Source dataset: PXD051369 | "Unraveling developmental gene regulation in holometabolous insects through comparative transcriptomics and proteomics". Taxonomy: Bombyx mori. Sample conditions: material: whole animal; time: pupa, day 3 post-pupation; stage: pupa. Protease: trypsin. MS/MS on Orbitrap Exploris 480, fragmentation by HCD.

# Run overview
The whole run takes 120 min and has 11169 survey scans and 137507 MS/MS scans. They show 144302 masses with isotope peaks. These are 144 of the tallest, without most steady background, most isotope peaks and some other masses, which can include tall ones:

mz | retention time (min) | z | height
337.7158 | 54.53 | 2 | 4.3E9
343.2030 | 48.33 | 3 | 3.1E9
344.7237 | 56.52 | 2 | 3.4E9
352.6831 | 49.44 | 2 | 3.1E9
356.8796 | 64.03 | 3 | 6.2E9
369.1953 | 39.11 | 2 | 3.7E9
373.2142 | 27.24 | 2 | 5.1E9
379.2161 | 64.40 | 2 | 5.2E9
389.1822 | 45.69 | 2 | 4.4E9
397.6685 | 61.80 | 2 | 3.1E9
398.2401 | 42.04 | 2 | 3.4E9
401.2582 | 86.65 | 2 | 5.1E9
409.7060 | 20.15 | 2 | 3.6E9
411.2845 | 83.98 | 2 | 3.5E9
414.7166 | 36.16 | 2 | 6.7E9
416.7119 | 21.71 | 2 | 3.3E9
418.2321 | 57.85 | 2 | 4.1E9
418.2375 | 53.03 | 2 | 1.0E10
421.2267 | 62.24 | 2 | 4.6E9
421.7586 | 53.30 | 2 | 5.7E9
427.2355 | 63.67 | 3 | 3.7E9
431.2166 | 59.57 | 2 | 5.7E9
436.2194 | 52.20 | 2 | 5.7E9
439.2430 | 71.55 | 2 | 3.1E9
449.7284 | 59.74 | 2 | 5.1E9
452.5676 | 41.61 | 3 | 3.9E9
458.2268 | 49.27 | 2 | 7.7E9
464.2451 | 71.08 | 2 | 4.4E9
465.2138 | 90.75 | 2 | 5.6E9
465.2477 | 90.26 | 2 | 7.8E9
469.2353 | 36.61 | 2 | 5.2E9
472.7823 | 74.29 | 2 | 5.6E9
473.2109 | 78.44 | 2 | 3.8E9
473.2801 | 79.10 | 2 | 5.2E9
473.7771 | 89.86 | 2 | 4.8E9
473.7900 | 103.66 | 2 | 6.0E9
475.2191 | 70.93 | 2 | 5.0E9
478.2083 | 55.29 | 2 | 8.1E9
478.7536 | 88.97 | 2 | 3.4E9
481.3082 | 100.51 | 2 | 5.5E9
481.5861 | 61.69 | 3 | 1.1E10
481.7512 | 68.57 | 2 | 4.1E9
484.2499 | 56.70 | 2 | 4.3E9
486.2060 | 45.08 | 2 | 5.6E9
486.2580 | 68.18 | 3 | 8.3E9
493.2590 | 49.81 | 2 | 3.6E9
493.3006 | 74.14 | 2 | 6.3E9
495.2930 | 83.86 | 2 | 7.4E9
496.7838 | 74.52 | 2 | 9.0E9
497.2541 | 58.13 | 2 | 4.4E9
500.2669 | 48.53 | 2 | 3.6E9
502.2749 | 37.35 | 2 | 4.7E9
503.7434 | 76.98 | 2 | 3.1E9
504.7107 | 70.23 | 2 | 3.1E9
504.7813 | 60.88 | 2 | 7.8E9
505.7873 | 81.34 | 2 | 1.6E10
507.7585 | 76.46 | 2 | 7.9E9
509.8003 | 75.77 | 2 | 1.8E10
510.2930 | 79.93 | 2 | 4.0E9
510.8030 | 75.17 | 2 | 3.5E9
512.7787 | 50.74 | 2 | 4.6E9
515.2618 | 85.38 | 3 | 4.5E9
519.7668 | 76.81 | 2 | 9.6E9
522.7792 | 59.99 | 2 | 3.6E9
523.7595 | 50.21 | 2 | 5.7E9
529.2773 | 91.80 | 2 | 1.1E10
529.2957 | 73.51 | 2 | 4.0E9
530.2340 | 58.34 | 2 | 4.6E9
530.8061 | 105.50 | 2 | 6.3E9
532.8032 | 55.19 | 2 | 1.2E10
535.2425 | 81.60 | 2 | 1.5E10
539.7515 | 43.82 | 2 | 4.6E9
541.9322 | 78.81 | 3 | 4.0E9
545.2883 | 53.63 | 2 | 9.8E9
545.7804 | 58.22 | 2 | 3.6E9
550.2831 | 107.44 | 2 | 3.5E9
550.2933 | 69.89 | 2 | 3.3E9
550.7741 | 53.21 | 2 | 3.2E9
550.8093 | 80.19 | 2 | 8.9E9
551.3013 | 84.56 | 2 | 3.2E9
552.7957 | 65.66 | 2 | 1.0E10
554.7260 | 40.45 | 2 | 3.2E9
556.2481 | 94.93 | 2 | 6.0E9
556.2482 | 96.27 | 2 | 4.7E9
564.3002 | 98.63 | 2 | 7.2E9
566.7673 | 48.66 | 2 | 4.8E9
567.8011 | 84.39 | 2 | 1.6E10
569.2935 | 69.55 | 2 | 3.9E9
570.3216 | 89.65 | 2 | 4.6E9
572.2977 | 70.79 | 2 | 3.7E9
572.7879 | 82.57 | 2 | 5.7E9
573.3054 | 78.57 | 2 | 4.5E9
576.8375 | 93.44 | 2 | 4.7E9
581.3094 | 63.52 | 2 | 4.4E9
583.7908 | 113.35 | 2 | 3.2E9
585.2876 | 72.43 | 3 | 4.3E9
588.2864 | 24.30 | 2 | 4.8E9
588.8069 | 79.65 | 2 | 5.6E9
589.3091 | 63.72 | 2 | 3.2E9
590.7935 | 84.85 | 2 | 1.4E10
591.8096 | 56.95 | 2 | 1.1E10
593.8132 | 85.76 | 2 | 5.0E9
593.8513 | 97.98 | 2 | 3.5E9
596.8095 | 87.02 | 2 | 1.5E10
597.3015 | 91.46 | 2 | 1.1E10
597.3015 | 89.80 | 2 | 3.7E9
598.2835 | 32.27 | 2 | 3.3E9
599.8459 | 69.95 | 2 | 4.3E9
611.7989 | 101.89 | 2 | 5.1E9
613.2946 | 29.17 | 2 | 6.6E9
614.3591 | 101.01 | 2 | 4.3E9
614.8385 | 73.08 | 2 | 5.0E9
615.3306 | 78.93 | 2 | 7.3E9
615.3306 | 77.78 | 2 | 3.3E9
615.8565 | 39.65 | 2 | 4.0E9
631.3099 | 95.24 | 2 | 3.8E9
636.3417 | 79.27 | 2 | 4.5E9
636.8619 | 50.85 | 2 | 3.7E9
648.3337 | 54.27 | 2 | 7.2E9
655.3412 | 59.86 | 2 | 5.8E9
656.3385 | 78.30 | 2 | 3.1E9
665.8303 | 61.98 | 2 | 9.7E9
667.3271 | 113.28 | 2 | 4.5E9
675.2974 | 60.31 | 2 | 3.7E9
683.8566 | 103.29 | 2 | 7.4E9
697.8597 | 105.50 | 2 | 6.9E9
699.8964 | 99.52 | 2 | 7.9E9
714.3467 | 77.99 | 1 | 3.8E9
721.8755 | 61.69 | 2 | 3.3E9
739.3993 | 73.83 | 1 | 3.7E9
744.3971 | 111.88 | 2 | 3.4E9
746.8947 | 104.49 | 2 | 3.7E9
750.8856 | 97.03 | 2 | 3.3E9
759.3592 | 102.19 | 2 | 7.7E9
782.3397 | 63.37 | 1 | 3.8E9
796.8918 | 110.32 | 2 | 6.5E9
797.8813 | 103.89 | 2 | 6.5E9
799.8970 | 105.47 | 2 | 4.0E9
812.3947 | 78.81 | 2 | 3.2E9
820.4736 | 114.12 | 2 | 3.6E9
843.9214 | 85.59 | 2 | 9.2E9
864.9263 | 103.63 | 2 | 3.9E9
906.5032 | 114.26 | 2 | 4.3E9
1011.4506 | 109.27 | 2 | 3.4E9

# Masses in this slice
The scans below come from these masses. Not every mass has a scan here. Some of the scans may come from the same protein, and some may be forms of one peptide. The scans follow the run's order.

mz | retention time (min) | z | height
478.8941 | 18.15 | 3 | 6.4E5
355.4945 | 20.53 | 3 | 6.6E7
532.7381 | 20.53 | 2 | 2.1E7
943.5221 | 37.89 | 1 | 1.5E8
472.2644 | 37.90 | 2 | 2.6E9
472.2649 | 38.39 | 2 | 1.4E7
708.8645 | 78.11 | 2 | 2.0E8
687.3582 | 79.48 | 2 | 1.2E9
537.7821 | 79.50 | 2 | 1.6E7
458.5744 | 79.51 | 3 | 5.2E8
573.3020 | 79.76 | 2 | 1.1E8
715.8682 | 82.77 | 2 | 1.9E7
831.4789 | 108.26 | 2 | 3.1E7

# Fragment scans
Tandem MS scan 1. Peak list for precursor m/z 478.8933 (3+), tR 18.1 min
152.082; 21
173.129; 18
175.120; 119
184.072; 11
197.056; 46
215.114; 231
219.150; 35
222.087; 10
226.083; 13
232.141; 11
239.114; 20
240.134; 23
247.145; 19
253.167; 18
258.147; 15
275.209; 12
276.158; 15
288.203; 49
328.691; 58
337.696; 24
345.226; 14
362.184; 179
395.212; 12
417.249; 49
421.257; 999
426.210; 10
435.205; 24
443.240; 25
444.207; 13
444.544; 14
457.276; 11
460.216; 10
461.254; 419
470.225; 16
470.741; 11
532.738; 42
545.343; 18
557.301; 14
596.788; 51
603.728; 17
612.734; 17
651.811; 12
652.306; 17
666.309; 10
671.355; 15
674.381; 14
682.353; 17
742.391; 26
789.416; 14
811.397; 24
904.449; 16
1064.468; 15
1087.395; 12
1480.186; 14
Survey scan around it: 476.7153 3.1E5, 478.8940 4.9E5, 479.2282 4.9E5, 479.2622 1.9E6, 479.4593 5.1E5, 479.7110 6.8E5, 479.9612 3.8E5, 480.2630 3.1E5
Ion assignments: y1 +R = 175.120, y2 +L = 288.203, y3 +E = 417.249, y4 +K = 545.343, y5 +E = 674.381, y5(2+) = 337.696, y6 +D = 789.416, y6(2+) = 395.212, y7 +D = 904.449, y8 +C[Carbamidomethyl] = 1064.468, y8(2+) = 532.738, y9(2+) +K = 596.788, y5-H2O(2+) = 328.691, y7-NH3(2+) = 444.207, y10-H2O(2+) = 651.811, y10-NH3(2+) = 652.306, b2-NH3 = 226.083, a2 = 215.114
Hits:
  NQKC[Carbamidomethyl]DDEKELR | firm
Source protein: Apolipophorins (A0A8R2AHC4)

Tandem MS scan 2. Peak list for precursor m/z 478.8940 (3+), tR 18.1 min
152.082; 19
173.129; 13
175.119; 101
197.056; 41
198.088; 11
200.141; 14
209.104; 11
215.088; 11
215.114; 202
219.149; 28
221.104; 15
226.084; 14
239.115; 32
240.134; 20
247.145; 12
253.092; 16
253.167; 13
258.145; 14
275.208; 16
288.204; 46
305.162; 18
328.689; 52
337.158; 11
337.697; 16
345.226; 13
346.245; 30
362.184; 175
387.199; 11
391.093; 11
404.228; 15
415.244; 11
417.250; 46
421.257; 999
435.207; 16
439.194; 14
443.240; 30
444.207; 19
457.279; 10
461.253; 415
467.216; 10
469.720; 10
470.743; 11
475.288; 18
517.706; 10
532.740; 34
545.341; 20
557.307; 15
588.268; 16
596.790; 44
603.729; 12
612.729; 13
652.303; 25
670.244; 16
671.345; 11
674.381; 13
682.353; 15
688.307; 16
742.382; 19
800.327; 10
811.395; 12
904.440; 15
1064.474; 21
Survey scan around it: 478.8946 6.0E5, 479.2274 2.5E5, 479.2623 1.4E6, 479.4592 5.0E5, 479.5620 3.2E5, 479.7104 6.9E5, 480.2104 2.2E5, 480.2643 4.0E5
The same precursor as scan 1 and at about the same time. Shared peaks include that scan's y3, y4, y5, y5(2+), y7, y8, y8(2+) and y9(2+).
Ion assignments: y1 +R = 175.119, y2 +L = 288.204, y3 +E = 417.250, y4 +K = 545.341, y5 +E = 674.381, y5(2+) = 337.697, y7 +DD = 904.440, y8 +C[Carbamidomethyl] = 1064.474, y8(2+) = 532.740, y9(2+) +K = 596.790, y5-H2O(2+) = 328.689, y7-NH3(2+) = 444.207, y9-NH3(2+) = 588.268, y10-NH3(2+) = 652.303, b2-NH3 = 226.084, a2 = 215.114, int C[Carbamidomethyl]DD = 391.093
Hits:
  NQKC[Carbamidomethyl]DDEKELR | firm
Source protein: Apolipophorins (A0A8R2AHC4)
Likely also present: HTAETMEHDGDDTEAKK (4+), giving b2 = 239.115, y2 = 275.208, y3 = 346.245, b4 = 439.194, y4 = 475.288, b7 = 800.327

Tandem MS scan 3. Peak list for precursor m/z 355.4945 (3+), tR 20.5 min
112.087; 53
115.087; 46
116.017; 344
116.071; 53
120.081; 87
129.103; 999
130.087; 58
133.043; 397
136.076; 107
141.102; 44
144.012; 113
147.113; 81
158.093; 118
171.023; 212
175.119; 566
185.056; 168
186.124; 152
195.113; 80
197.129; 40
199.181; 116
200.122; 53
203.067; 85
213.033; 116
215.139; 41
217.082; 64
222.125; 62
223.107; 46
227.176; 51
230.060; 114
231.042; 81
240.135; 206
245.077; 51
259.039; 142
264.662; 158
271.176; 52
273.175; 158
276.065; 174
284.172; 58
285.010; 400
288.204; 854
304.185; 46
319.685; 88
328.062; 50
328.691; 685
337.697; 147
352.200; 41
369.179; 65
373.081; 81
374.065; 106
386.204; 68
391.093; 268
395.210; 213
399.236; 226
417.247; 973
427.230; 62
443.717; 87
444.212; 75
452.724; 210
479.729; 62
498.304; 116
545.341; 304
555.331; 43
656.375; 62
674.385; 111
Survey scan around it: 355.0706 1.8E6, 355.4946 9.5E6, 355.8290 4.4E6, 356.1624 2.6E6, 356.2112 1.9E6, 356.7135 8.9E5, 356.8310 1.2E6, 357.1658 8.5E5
Against scan 1, the neutral mass is about 370.20 Da lighter. Shared peaks include that scan's y1, y2, y3, y4, y5, y5(2+) and y6(2+).
Ion assignments: y1 +R = 175.119, y2 +L = 288.204, y3 +E = 417.247, y4 +K = 545.341, y4(2+) = 273.175, y5 +E = 674.385, y5(2+) = 337.697, y6(2+) +D = 395.210, y7(2+) +D = 452.724, b2 +C[Carbamidomethyl]D = 276.065, b3 +D = 391.093, y1-NH3 = 158.093, y2-NH3 = 271.176, y3-H2O = 399.236, y3-H2O(2+) = 200.122, y4-NH3(2+) = 264.662, y5-H2O = 656.375, y5-H2O(2+) = 328.691, y6-H2O(2+) = 386.204, y7-H2O(2+) = 443.717, y7-NH3(2+) = 444.212, b3-H2O = 373.081, a1 = 133.043, int DE-CO = 217.082, int DE = 245.077, imm R-NH3 = 112.087
Hits:
  C[Carbamidomethyl]DDEKELR | firm
Source protein: Apolipophorins (A0A8R2AHC4)

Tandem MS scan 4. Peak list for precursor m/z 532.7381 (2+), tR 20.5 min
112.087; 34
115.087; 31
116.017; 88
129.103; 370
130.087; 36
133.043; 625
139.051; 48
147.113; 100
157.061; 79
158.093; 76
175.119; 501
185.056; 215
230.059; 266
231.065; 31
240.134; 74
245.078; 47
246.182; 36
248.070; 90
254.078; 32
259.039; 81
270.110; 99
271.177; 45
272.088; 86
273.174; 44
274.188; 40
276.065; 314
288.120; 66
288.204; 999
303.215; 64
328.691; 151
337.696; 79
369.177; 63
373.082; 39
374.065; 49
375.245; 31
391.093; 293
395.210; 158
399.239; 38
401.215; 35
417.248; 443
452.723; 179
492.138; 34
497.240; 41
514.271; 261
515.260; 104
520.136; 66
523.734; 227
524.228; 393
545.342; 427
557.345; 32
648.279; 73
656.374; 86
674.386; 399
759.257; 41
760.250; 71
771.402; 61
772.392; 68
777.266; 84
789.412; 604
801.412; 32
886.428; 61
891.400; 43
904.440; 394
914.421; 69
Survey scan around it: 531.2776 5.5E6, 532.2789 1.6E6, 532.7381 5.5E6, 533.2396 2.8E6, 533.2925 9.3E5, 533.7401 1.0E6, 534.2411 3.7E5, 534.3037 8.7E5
The same neutral mass as scan 3, at another charge and at about the same time. The peaks in common include scan 3's y2, y3, y4, y4(2+), y5, y5(2+), y6(2+) and y7(2+).
Ion assignments: y1 +R = 175.119, y2 +L = 288.204, y3 +E = 417.248, y4 +K = 545.342, y4(2+) = 273.174, y5 +E = 674.386, y5(2+) = 337.696, y6 +D = 789.412, y6(2+) = 395.210, y7 +D = 904.440, y7(2+) = 452.723, b2 +C[Carbamidomethyl]D = 276.065, b3 +D = 391.093, b4 +E = 520.136, y1-NH3 = 158.093, y2-NH3 = 271.177, y3-H2O = 399.239, y5-H2O = 656.374, y5-H2O(2+) = 328.691, y6-H2O = 771.402, y6-NH3 = 772.392, y7-H2O = 886.428, b3-H2O = 373.082, b6-H2O = 759.257, b6-NH3 = 760.250, a1 = 133.043, a2 = 248.070, a4 = 492.138, precursor-H2O(2+) = 523.734, precursor-NH3(2+) = 524.228, int DE = 245.078, imm R-NH3 = 112.087
Hits:
  C[Carbamidomethyl]DDEKELR | firm
Source protein: Apolipophorins (A0A8R2AHC4)

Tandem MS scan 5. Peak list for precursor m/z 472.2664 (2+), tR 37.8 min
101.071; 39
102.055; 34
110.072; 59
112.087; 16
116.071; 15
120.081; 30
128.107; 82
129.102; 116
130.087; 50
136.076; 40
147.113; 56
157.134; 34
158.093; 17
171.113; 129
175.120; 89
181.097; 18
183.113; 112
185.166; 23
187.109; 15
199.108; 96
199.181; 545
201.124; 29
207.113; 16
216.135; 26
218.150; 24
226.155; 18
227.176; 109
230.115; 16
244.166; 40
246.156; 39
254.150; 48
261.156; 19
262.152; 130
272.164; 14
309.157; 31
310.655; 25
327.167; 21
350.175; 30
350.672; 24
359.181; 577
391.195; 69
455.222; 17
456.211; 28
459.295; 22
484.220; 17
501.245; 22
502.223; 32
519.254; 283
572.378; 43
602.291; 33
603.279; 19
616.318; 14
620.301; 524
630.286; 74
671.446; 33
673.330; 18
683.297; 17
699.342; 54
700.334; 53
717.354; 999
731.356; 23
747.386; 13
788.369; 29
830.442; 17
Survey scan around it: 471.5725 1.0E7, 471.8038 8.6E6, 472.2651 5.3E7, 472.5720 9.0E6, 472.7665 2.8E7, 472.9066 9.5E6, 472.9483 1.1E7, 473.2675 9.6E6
Ion assignments: y1 +R = 175.120, y2 +S = 262.152, y3 +E = 391.195, y4 +Q = 519.254, y5 +T = 620.301, y5(2+) = 310.655, y6 +P = 717.354, y6(2+) = 359.181, y7 +L = 830.442, b2 +LL = 227.176, y1-NH3 = 158.093, y4-H2O = 501.245, y4-NH3 = 502.223, y5-H2O = 602.291, y5-NH3 = 603.279, y6-H2O = 699.342, y6-NH3 = 700.334, y6-H2O(2+) = 350.175, y6-NH3(2+) = 350.672, a2 = 199.181, int PT-CO = 171.113, int PT-H2O = 181.097, int PT = 199.108, int TQ = 230.115, int PTQ-H2O = 309.157, int PTQ = 327.167, int PTQE = 456.211, imm Q = 101.071, imm E = 102.055, imm R-NH3 = 112.087
Hits:
  LLPTQESR | firm
Source protein: Apolipophorins (A0A8R2AHC4)

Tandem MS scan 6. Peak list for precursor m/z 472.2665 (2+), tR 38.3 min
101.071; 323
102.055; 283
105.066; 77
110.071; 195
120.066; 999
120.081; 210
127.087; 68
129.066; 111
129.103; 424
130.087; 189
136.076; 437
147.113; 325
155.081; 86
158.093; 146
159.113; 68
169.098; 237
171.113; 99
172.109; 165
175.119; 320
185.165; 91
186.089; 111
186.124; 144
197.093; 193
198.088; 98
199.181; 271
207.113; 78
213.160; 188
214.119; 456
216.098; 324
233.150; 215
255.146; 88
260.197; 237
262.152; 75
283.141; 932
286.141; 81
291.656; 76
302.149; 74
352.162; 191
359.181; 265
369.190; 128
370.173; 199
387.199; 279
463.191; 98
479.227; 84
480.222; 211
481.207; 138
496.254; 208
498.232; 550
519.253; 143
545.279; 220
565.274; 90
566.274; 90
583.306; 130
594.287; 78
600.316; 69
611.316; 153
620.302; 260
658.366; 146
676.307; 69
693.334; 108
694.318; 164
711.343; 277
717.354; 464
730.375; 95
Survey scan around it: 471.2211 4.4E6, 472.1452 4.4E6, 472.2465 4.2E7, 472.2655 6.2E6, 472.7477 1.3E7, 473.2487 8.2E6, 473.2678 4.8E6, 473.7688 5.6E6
The same precursor as scan 5. The peaks in common include that scan's y1, y2, y4, y5, y6 and y6(2+).
Ion assignments: y1 +R = 175.119, y2 +S = 262.152, y4 +QE = 519.253, y5 +T = 620.302, y6 +P = 717.354, y6(2+) = 359.181, y1-NH3 = 158.093, a2 = 199.181, imm Q = 101.071, imm E = 102.055
Hits:
  LLPTQESR | good
Source protein: Apolipophorins (A0A8R2AHC4)

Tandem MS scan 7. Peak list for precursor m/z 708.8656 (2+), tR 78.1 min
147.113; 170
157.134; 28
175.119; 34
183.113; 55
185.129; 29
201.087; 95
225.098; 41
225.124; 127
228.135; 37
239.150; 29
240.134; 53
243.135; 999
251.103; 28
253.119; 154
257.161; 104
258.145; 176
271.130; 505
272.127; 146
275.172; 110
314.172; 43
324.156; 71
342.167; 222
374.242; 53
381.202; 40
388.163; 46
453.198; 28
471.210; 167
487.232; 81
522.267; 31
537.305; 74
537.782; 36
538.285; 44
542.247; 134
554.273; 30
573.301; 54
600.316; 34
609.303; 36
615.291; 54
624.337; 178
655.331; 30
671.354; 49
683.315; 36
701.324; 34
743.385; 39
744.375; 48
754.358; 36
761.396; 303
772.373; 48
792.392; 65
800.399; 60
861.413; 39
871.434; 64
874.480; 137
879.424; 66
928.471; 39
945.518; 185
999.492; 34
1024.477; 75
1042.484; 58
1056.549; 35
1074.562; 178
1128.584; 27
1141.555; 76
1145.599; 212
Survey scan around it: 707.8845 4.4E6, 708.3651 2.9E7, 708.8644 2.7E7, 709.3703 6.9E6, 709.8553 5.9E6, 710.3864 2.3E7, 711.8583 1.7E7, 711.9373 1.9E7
Ion assignments: y1 +K = 147.113, y2 +Q = 275.172, y3 +V = 374.242, y4 +Y = 537.305, y5 +S = 624.337, y6 +H = 761.396, y6(2+) = 381.202, y7 +I = 874.480, y8 +A = 945.518, y9 +E = 1074.562, y9(2+) = 537.782, y10 +A = 1145.599, y10(2+) = 573.301, b2 +[Carbamyl]-DL = 272.127, y2-H2O = 257.161, y2-NH3 = 258.145, y6-H2O = 743.385, y6-NH3 = 744.375, y9-H2O = 1056.549, int LAE = 314.172, int HSY = 388.163, int HSYV = 487.232, y9(2+) isotope = 538.285
Hits:
  [Carbamyl]-DLAEAIHSYVQK | good
Source protein: Apolipophorins (A0A8R2AHC4)

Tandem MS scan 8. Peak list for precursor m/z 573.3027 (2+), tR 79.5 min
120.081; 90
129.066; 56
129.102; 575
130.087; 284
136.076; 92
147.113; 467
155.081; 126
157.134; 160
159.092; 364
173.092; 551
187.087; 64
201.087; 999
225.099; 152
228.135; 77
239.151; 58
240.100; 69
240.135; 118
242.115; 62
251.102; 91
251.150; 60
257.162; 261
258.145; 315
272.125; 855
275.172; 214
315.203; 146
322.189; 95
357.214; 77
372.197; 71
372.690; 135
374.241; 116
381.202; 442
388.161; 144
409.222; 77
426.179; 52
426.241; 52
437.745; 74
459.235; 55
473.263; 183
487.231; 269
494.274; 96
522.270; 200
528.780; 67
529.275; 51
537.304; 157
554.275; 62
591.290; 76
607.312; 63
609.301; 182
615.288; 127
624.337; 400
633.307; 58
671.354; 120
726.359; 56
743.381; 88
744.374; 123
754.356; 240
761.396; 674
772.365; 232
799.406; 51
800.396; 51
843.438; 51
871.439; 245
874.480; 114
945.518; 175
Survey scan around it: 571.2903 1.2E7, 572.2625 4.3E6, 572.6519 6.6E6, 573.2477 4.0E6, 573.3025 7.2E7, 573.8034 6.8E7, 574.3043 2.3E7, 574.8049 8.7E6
Relative to scan 7, this peptide measures about 271.13 Da lighter. Recurring here: that scan's y2, y3, y4, y5, y6, y6(2+), y7 and y8. Shifted by that mass, divided by the ion's charge: scan 7's y10(2+) to 437.745 (y7(2+) here).
Ion assignments: y1 +K = 147.113, y2 +Q = 275.172, y3 +V = 374.241, y4 +Y = 537.304, y5 +S = 624.337, y6 +H = 761.396, y6(2+) = 381.202, y7 +I = 874.480, y7(2+) = 437.745, y8 +A = 945.518, y8(2+) = 473.263, b2 +AE = 201.087, b3 +A = 272.125, b5 +IH = 522.270, b6 +S = 609.301, b7 +Y = 772.365, b8 +V = 871.439, y1-H2O = 129.102, y1-NH3 = 130.087, y2-H2O = 257.162, y2-NH3 = 258.145, y3-NH3 = 357.214, y5-NH3 = 607.312, y6-H2O = 743.381, y6-NH3 = 744.374, y6-H2O(2+) = 372.197, y6-NH3(2+) = 372.690, y9-H2O(2+) = 528.780, y9-NH3(2+) = 529.275, b6-H2O = 591.290, b7-H2O = 754.356, a2 = 173.092, a5 = 494.274, a8 = 843.438, int HS = 225.099, int VQ = 228.135, int SY = 251.102, int IH = 251.150, int AIH = 322.189, int HSY = 388.161, int AIHS = 409.222, int HSYV = 487.231, imm Y = 136.076
Hits:
  AEAIHSYVQK | firm
Source protein: Apolipophorins (A0A8R2AHC4)

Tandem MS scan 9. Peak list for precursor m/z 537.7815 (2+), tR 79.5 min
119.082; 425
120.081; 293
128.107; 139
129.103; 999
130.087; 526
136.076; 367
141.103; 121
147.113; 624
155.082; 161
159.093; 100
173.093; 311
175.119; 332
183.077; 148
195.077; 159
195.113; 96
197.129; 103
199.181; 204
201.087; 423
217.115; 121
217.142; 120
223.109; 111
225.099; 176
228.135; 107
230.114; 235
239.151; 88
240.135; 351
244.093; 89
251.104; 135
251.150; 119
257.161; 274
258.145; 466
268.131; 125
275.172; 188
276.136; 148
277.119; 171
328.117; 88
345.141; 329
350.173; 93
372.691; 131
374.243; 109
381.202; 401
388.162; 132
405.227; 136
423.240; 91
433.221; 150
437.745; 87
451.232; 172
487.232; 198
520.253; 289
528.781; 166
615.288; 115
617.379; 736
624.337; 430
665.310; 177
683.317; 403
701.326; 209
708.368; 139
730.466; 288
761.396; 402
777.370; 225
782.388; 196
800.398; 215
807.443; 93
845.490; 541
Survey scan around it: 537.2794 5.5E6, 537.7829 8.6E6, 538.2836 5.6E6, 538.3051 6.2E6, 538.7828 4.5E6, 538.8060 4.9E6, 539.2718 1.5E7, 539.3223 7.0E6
Relative to scan 8, the neutral mass is about 71.04 Da lighter. Shared peaks include scan 8's y1, y2, y3, y5, y6, y6(2+) and y7(2+). Moved by the same mass: scan 8's b3 to 201.087 (b2 here), b5 to 451.232 (b4 here), b7 to 701.326 (b6 here), b8 to 800.398 (b7 here).
Ion assignments: y1 +K = 147.113, y2 +Q = 275.172, y3 +V = 374.243, y5 +SY = 624.337, y6 +H = 761.396, y6(2+) = 381.202, y7(2+) +I = 437.745, b2 +EA = 201.087, b4 +IH = 451.232, b6 +SY = 701.326, b7 +V = 800.398, y1-H2O = 129.103, y1-NH3 = 130.087, y2-H2O = 257.161, y2-NH3 = 258.145, y6-NH3(2+) = 372.691, b2-H2O = 183.077, b4-H2O = 433.221, b4-H2O(2+) = 217.115, b5-H2O = 520.253, b6-H2O = 683.317, b7-H2O = 782.388, a2 = 173.093, a4 = 423.240, precursor-H2O(2+) = 528.781, int SY-CO = 223.109, int HS = 225.099, int VQ = 228.135, int SY = 251.104, int IH = 251.150, int SYV = 350.173, int HSY = 388.162, int HSYV = 487.232, imm Y = 136.076
Hits:
  EAIHSYVQK | firm
Source protein: Apolipophorins (A0A8R2AHC4)

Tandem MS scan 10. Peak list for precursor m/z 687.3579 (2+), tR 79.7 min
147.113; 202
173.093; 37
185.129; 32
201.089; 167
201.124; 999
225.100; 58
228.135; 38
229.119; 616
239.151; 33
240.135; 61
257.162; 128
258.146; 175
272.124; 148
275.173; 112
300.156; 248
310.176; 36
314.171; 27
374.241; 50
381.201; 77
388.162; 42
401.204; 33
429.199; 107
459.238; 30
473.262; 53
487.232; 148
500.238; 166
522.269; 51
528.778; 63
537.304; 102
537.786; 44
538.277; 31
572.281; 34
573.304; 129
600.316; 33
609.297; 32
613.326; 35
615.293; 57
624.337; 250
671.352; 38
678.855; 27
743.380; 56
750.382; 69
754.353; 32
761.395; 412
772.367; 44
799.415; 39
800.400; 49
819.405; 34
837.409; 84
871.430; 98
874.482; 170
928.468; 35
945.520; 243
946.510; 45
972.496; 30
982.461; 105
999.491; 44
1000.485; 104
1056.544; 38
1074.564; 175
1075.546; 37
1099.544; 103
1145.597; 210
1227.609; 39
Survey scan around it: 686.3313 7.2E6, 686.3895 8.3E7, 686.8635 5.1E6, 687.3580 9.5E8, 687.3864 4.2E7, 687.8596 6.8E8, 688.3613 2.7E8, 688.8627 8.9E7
Compared with scan 7, this peptide measures about 43.02 Da lighter. Shared peaks include scan 7's y6, y6(2+), y7, y8, y9, y9(2+), y10 and y10(2+). Shifted by that mass: scan 7's b2 to 229.119.
Ion assignments: y1 +K = 147.113, y2 +Q = 275.173, y3 +V = 374.241, y4 +Y = 537.304, y5 +S = 624.337, y6 +H = 761.395, y6(2+) = 381.201, y7 +I = 874.482, y8 +A = 945.520, y8(2+) = 473.262, y9 +E = 1074.564, y9(2+) = 537.786, y10 +A = 1145.597, y10(2+) = 573.304, b2 +DL = 229.119, b3 +A = 300.156, b4 +E = 429.199, b5 +A = 500.238, b6 +I = 613.326, b7 +H = 750.382, b8 +S = 837.409, b9 +Y = 1000.485, b10 +V = 1099.544, b11 +Q = 1227.609, y2-H2O = 257.162, y2-NH3 = 258.146, y6-H2O = 743.380, y9-H2O = 1056.544, y9-H2O(2+) = 528.778, b8-H2O = 819.405, b9-H2O = 982.461, a2 = 201.124, a4 = 401.204, int AE-CO = 173.093, int LA = 185.129, int AE = 201.089, int HS = 225.100, int VQ = 228.135, int AEA = 272.124, int LAE = 314.171, int HSY = 388.162, int HSYV = 487.232
Hits:
  DLAEAIHSYVQK | firm
Source protein: Apolipophorins (A0A8R2AHC4)

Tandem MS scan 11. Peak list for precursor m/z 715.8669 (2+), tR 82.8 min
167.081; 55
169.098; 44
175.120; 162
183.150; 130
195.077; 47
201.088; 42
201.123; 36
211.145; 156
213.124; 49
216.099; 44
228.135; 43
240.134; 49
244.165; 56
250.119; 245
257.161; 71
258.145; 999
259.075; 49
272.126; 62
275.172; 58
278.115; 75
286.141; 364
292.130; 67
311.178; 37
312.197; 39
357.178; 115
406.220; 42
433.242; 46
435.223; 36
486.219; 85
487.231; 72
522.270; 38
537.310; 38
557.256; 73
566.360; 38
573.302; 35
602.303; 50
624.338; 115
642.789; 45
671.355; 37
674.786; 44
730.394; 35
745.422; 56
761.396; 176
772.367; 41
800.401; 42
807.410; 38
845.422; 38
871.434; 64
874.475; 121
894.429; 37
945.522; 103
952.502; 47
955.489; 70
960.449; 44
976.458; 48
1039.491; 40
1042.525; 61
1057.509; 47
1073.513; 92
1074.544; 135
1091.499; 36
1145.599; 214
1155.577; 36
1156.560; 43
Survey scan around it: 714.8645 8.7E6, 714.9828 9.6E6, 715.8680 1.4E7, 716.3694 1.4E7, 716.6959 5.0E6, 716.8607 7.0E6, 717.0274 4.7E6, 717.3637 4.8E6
Ion assignments: y2 +QK = 275.172, y4 +YV = 537.310, y5 +S = 624.338, y6 +H = 761.396, y7 +I = 874.475, y8 +A = 945.522, y9 +E = 1074.544, y10 +A = 1145.599, y10(2+) = 573.302, b2 +[Carbamidomethyl]-DL = 286.141, b3 +A = 357.178, b4 +E = 486.219, b5 +A = 557.256, b7 +IH = 807.410, b8 +S = 894.429, b9 +Y = 1057.509, b10 +V = 1156.560, y2-H2O = 257.161, b9-H2O = 1039.491, a2 = 258.145, int AE = 201.088, int VQ = 228.135, int AEA = 272.126, int HSYV = 487.231
Hits:
  [Carbamidomethyl]-DLAEAIHSYVQK | tentative
  D[Carbamidomethyl]LAEAIHSYVQK | speculative
The peaks do not settle the modification site.
Source protein: Apolipophorins (A0A8R2AHC4), if the peptide is right

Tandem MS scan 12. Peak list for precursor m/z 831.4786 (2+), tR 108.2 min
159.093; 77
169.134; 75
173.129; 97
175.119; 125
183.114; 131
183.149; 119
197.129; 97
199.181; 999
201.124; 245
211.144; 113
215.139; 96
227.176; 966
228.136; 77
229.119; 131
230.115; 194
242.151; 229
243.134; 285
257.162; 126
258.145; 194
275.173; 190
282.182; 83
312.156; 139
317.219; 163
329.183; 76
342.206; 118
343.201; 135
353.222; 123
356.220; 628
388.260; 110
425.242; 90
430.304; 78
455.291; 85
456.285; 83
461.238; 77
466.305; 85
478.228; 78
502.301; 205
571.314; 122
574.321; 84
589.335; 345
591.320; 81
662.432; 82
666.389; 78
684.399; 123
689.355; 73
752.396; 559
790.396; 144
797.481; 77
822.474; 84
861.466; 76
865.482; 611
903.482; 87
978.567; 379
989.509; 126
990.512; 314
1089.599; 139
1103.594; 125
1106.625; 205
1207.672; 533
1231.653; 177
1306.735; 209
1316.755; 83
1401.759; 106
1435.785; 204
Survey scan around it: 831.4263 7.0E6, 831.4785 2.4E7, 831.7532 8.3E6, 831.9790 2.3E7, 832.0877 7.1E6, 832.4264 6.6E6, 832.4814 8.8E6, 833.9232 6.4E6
Ion assignments: y2 +QK = 275.173, y3 +I = 388.260, y4 +N = 502.301, y5 +S = 589.335, y6 +Y = 752.396, y7 +L = 865.482, y8 +I = 978.567, y9 +Q = 1106.625, y10 +T = 1207.672, y11 +V = 1306.735, y12 +E = 1435.785, b2 +IL = 227.176, b3 +E = 356.220, b4 +V = 455.291, b6 +TQ = 684.399, b7 +I = 797.481, y2-H2O = 257.162, y2-NH3 = 258.145, y9-NH3 = 1089.599, b6-H2O = 666.389, a2 = 199.181, precursor-H2O(2+) = 822.474, int VT-CO = 173.129, int VT-H2O = 183.114, int VT = 201.124, int LE-CO = 215.139, int NI = 228.136, int EV = 229.119, int TQ = 230.115, int QI = 242.151, int LE = 243.134, int VTQ = 329.183, int LEV = 342.206, int TQI = 343.201, int TQIL = 456.285, int LYSN = 478.228
Hits:
  ILEVTQILYSNIQK | firm
Source protein: Apolipophorins (A0A8R2AHC4)

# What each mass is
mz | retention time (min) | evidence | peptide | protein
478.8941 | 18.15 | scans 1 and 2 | NQKC[Carbamidomethyl]DDEKELR | Apolipophorins (A0A8R2AHC4)
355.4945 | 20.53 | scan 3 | C[Carbamidomethyl]DDEKELR | Apolipophorins (A0A8R2AHC4)
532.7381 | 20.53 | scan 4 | C[Carbamidomethyl]DDEKELR | Apolipophorins (A0A8R2AHC4)
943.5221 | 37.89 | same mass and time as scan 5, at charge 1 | LLPTQESR | Apolipophorins (A0A8R2AHC4)
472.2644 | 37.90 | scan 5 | LLPTQESR | Apolipophorins (A0A8R2AHC4)
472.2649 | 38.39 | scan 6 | LLPTQESR | Apolipophorins (A0A8R2AHC4)
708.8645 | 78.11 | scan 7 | [Carbamyl]-DLAEAIHSYVQK | Apolipophorins (A0A8R2AHC4)
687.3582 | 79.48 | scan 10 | DLAEAIHSYVQK | Apolipophorins (A0A8R2AHC4)
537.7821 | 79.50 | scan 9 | EAIHSYVQK | Apolipophorins (A0A8R2AHC4)
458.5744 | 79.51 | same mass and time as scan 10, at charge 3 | DLAEAIHSYVQK | Apolipophorins (A0A8R2AHC4)
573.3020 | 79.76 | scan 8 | AEAIHSYVQK | Apolipophorins (A0A8R2AHC4)
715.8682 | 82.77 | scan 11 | [Carbamidomethyl]-DLAEAIHSYVQK (only a guess) | Apolipophorins (A0A8R2AHC4), if the peptide is right
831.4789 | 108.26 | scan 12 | ILEVTQILYSNIQK | Apolipophorins (A0A8R2AHC4)

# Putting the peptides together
- Scans 1, 2, 3, 4, 5, 6, 7, 8, 9, 10 and 12: 7 peptides of Apolipophorins (A0A8R2AHC4). These scans cover residues 2606-2639 and 2643-2653 of its 3317 residues. Scan 11 may belong here too.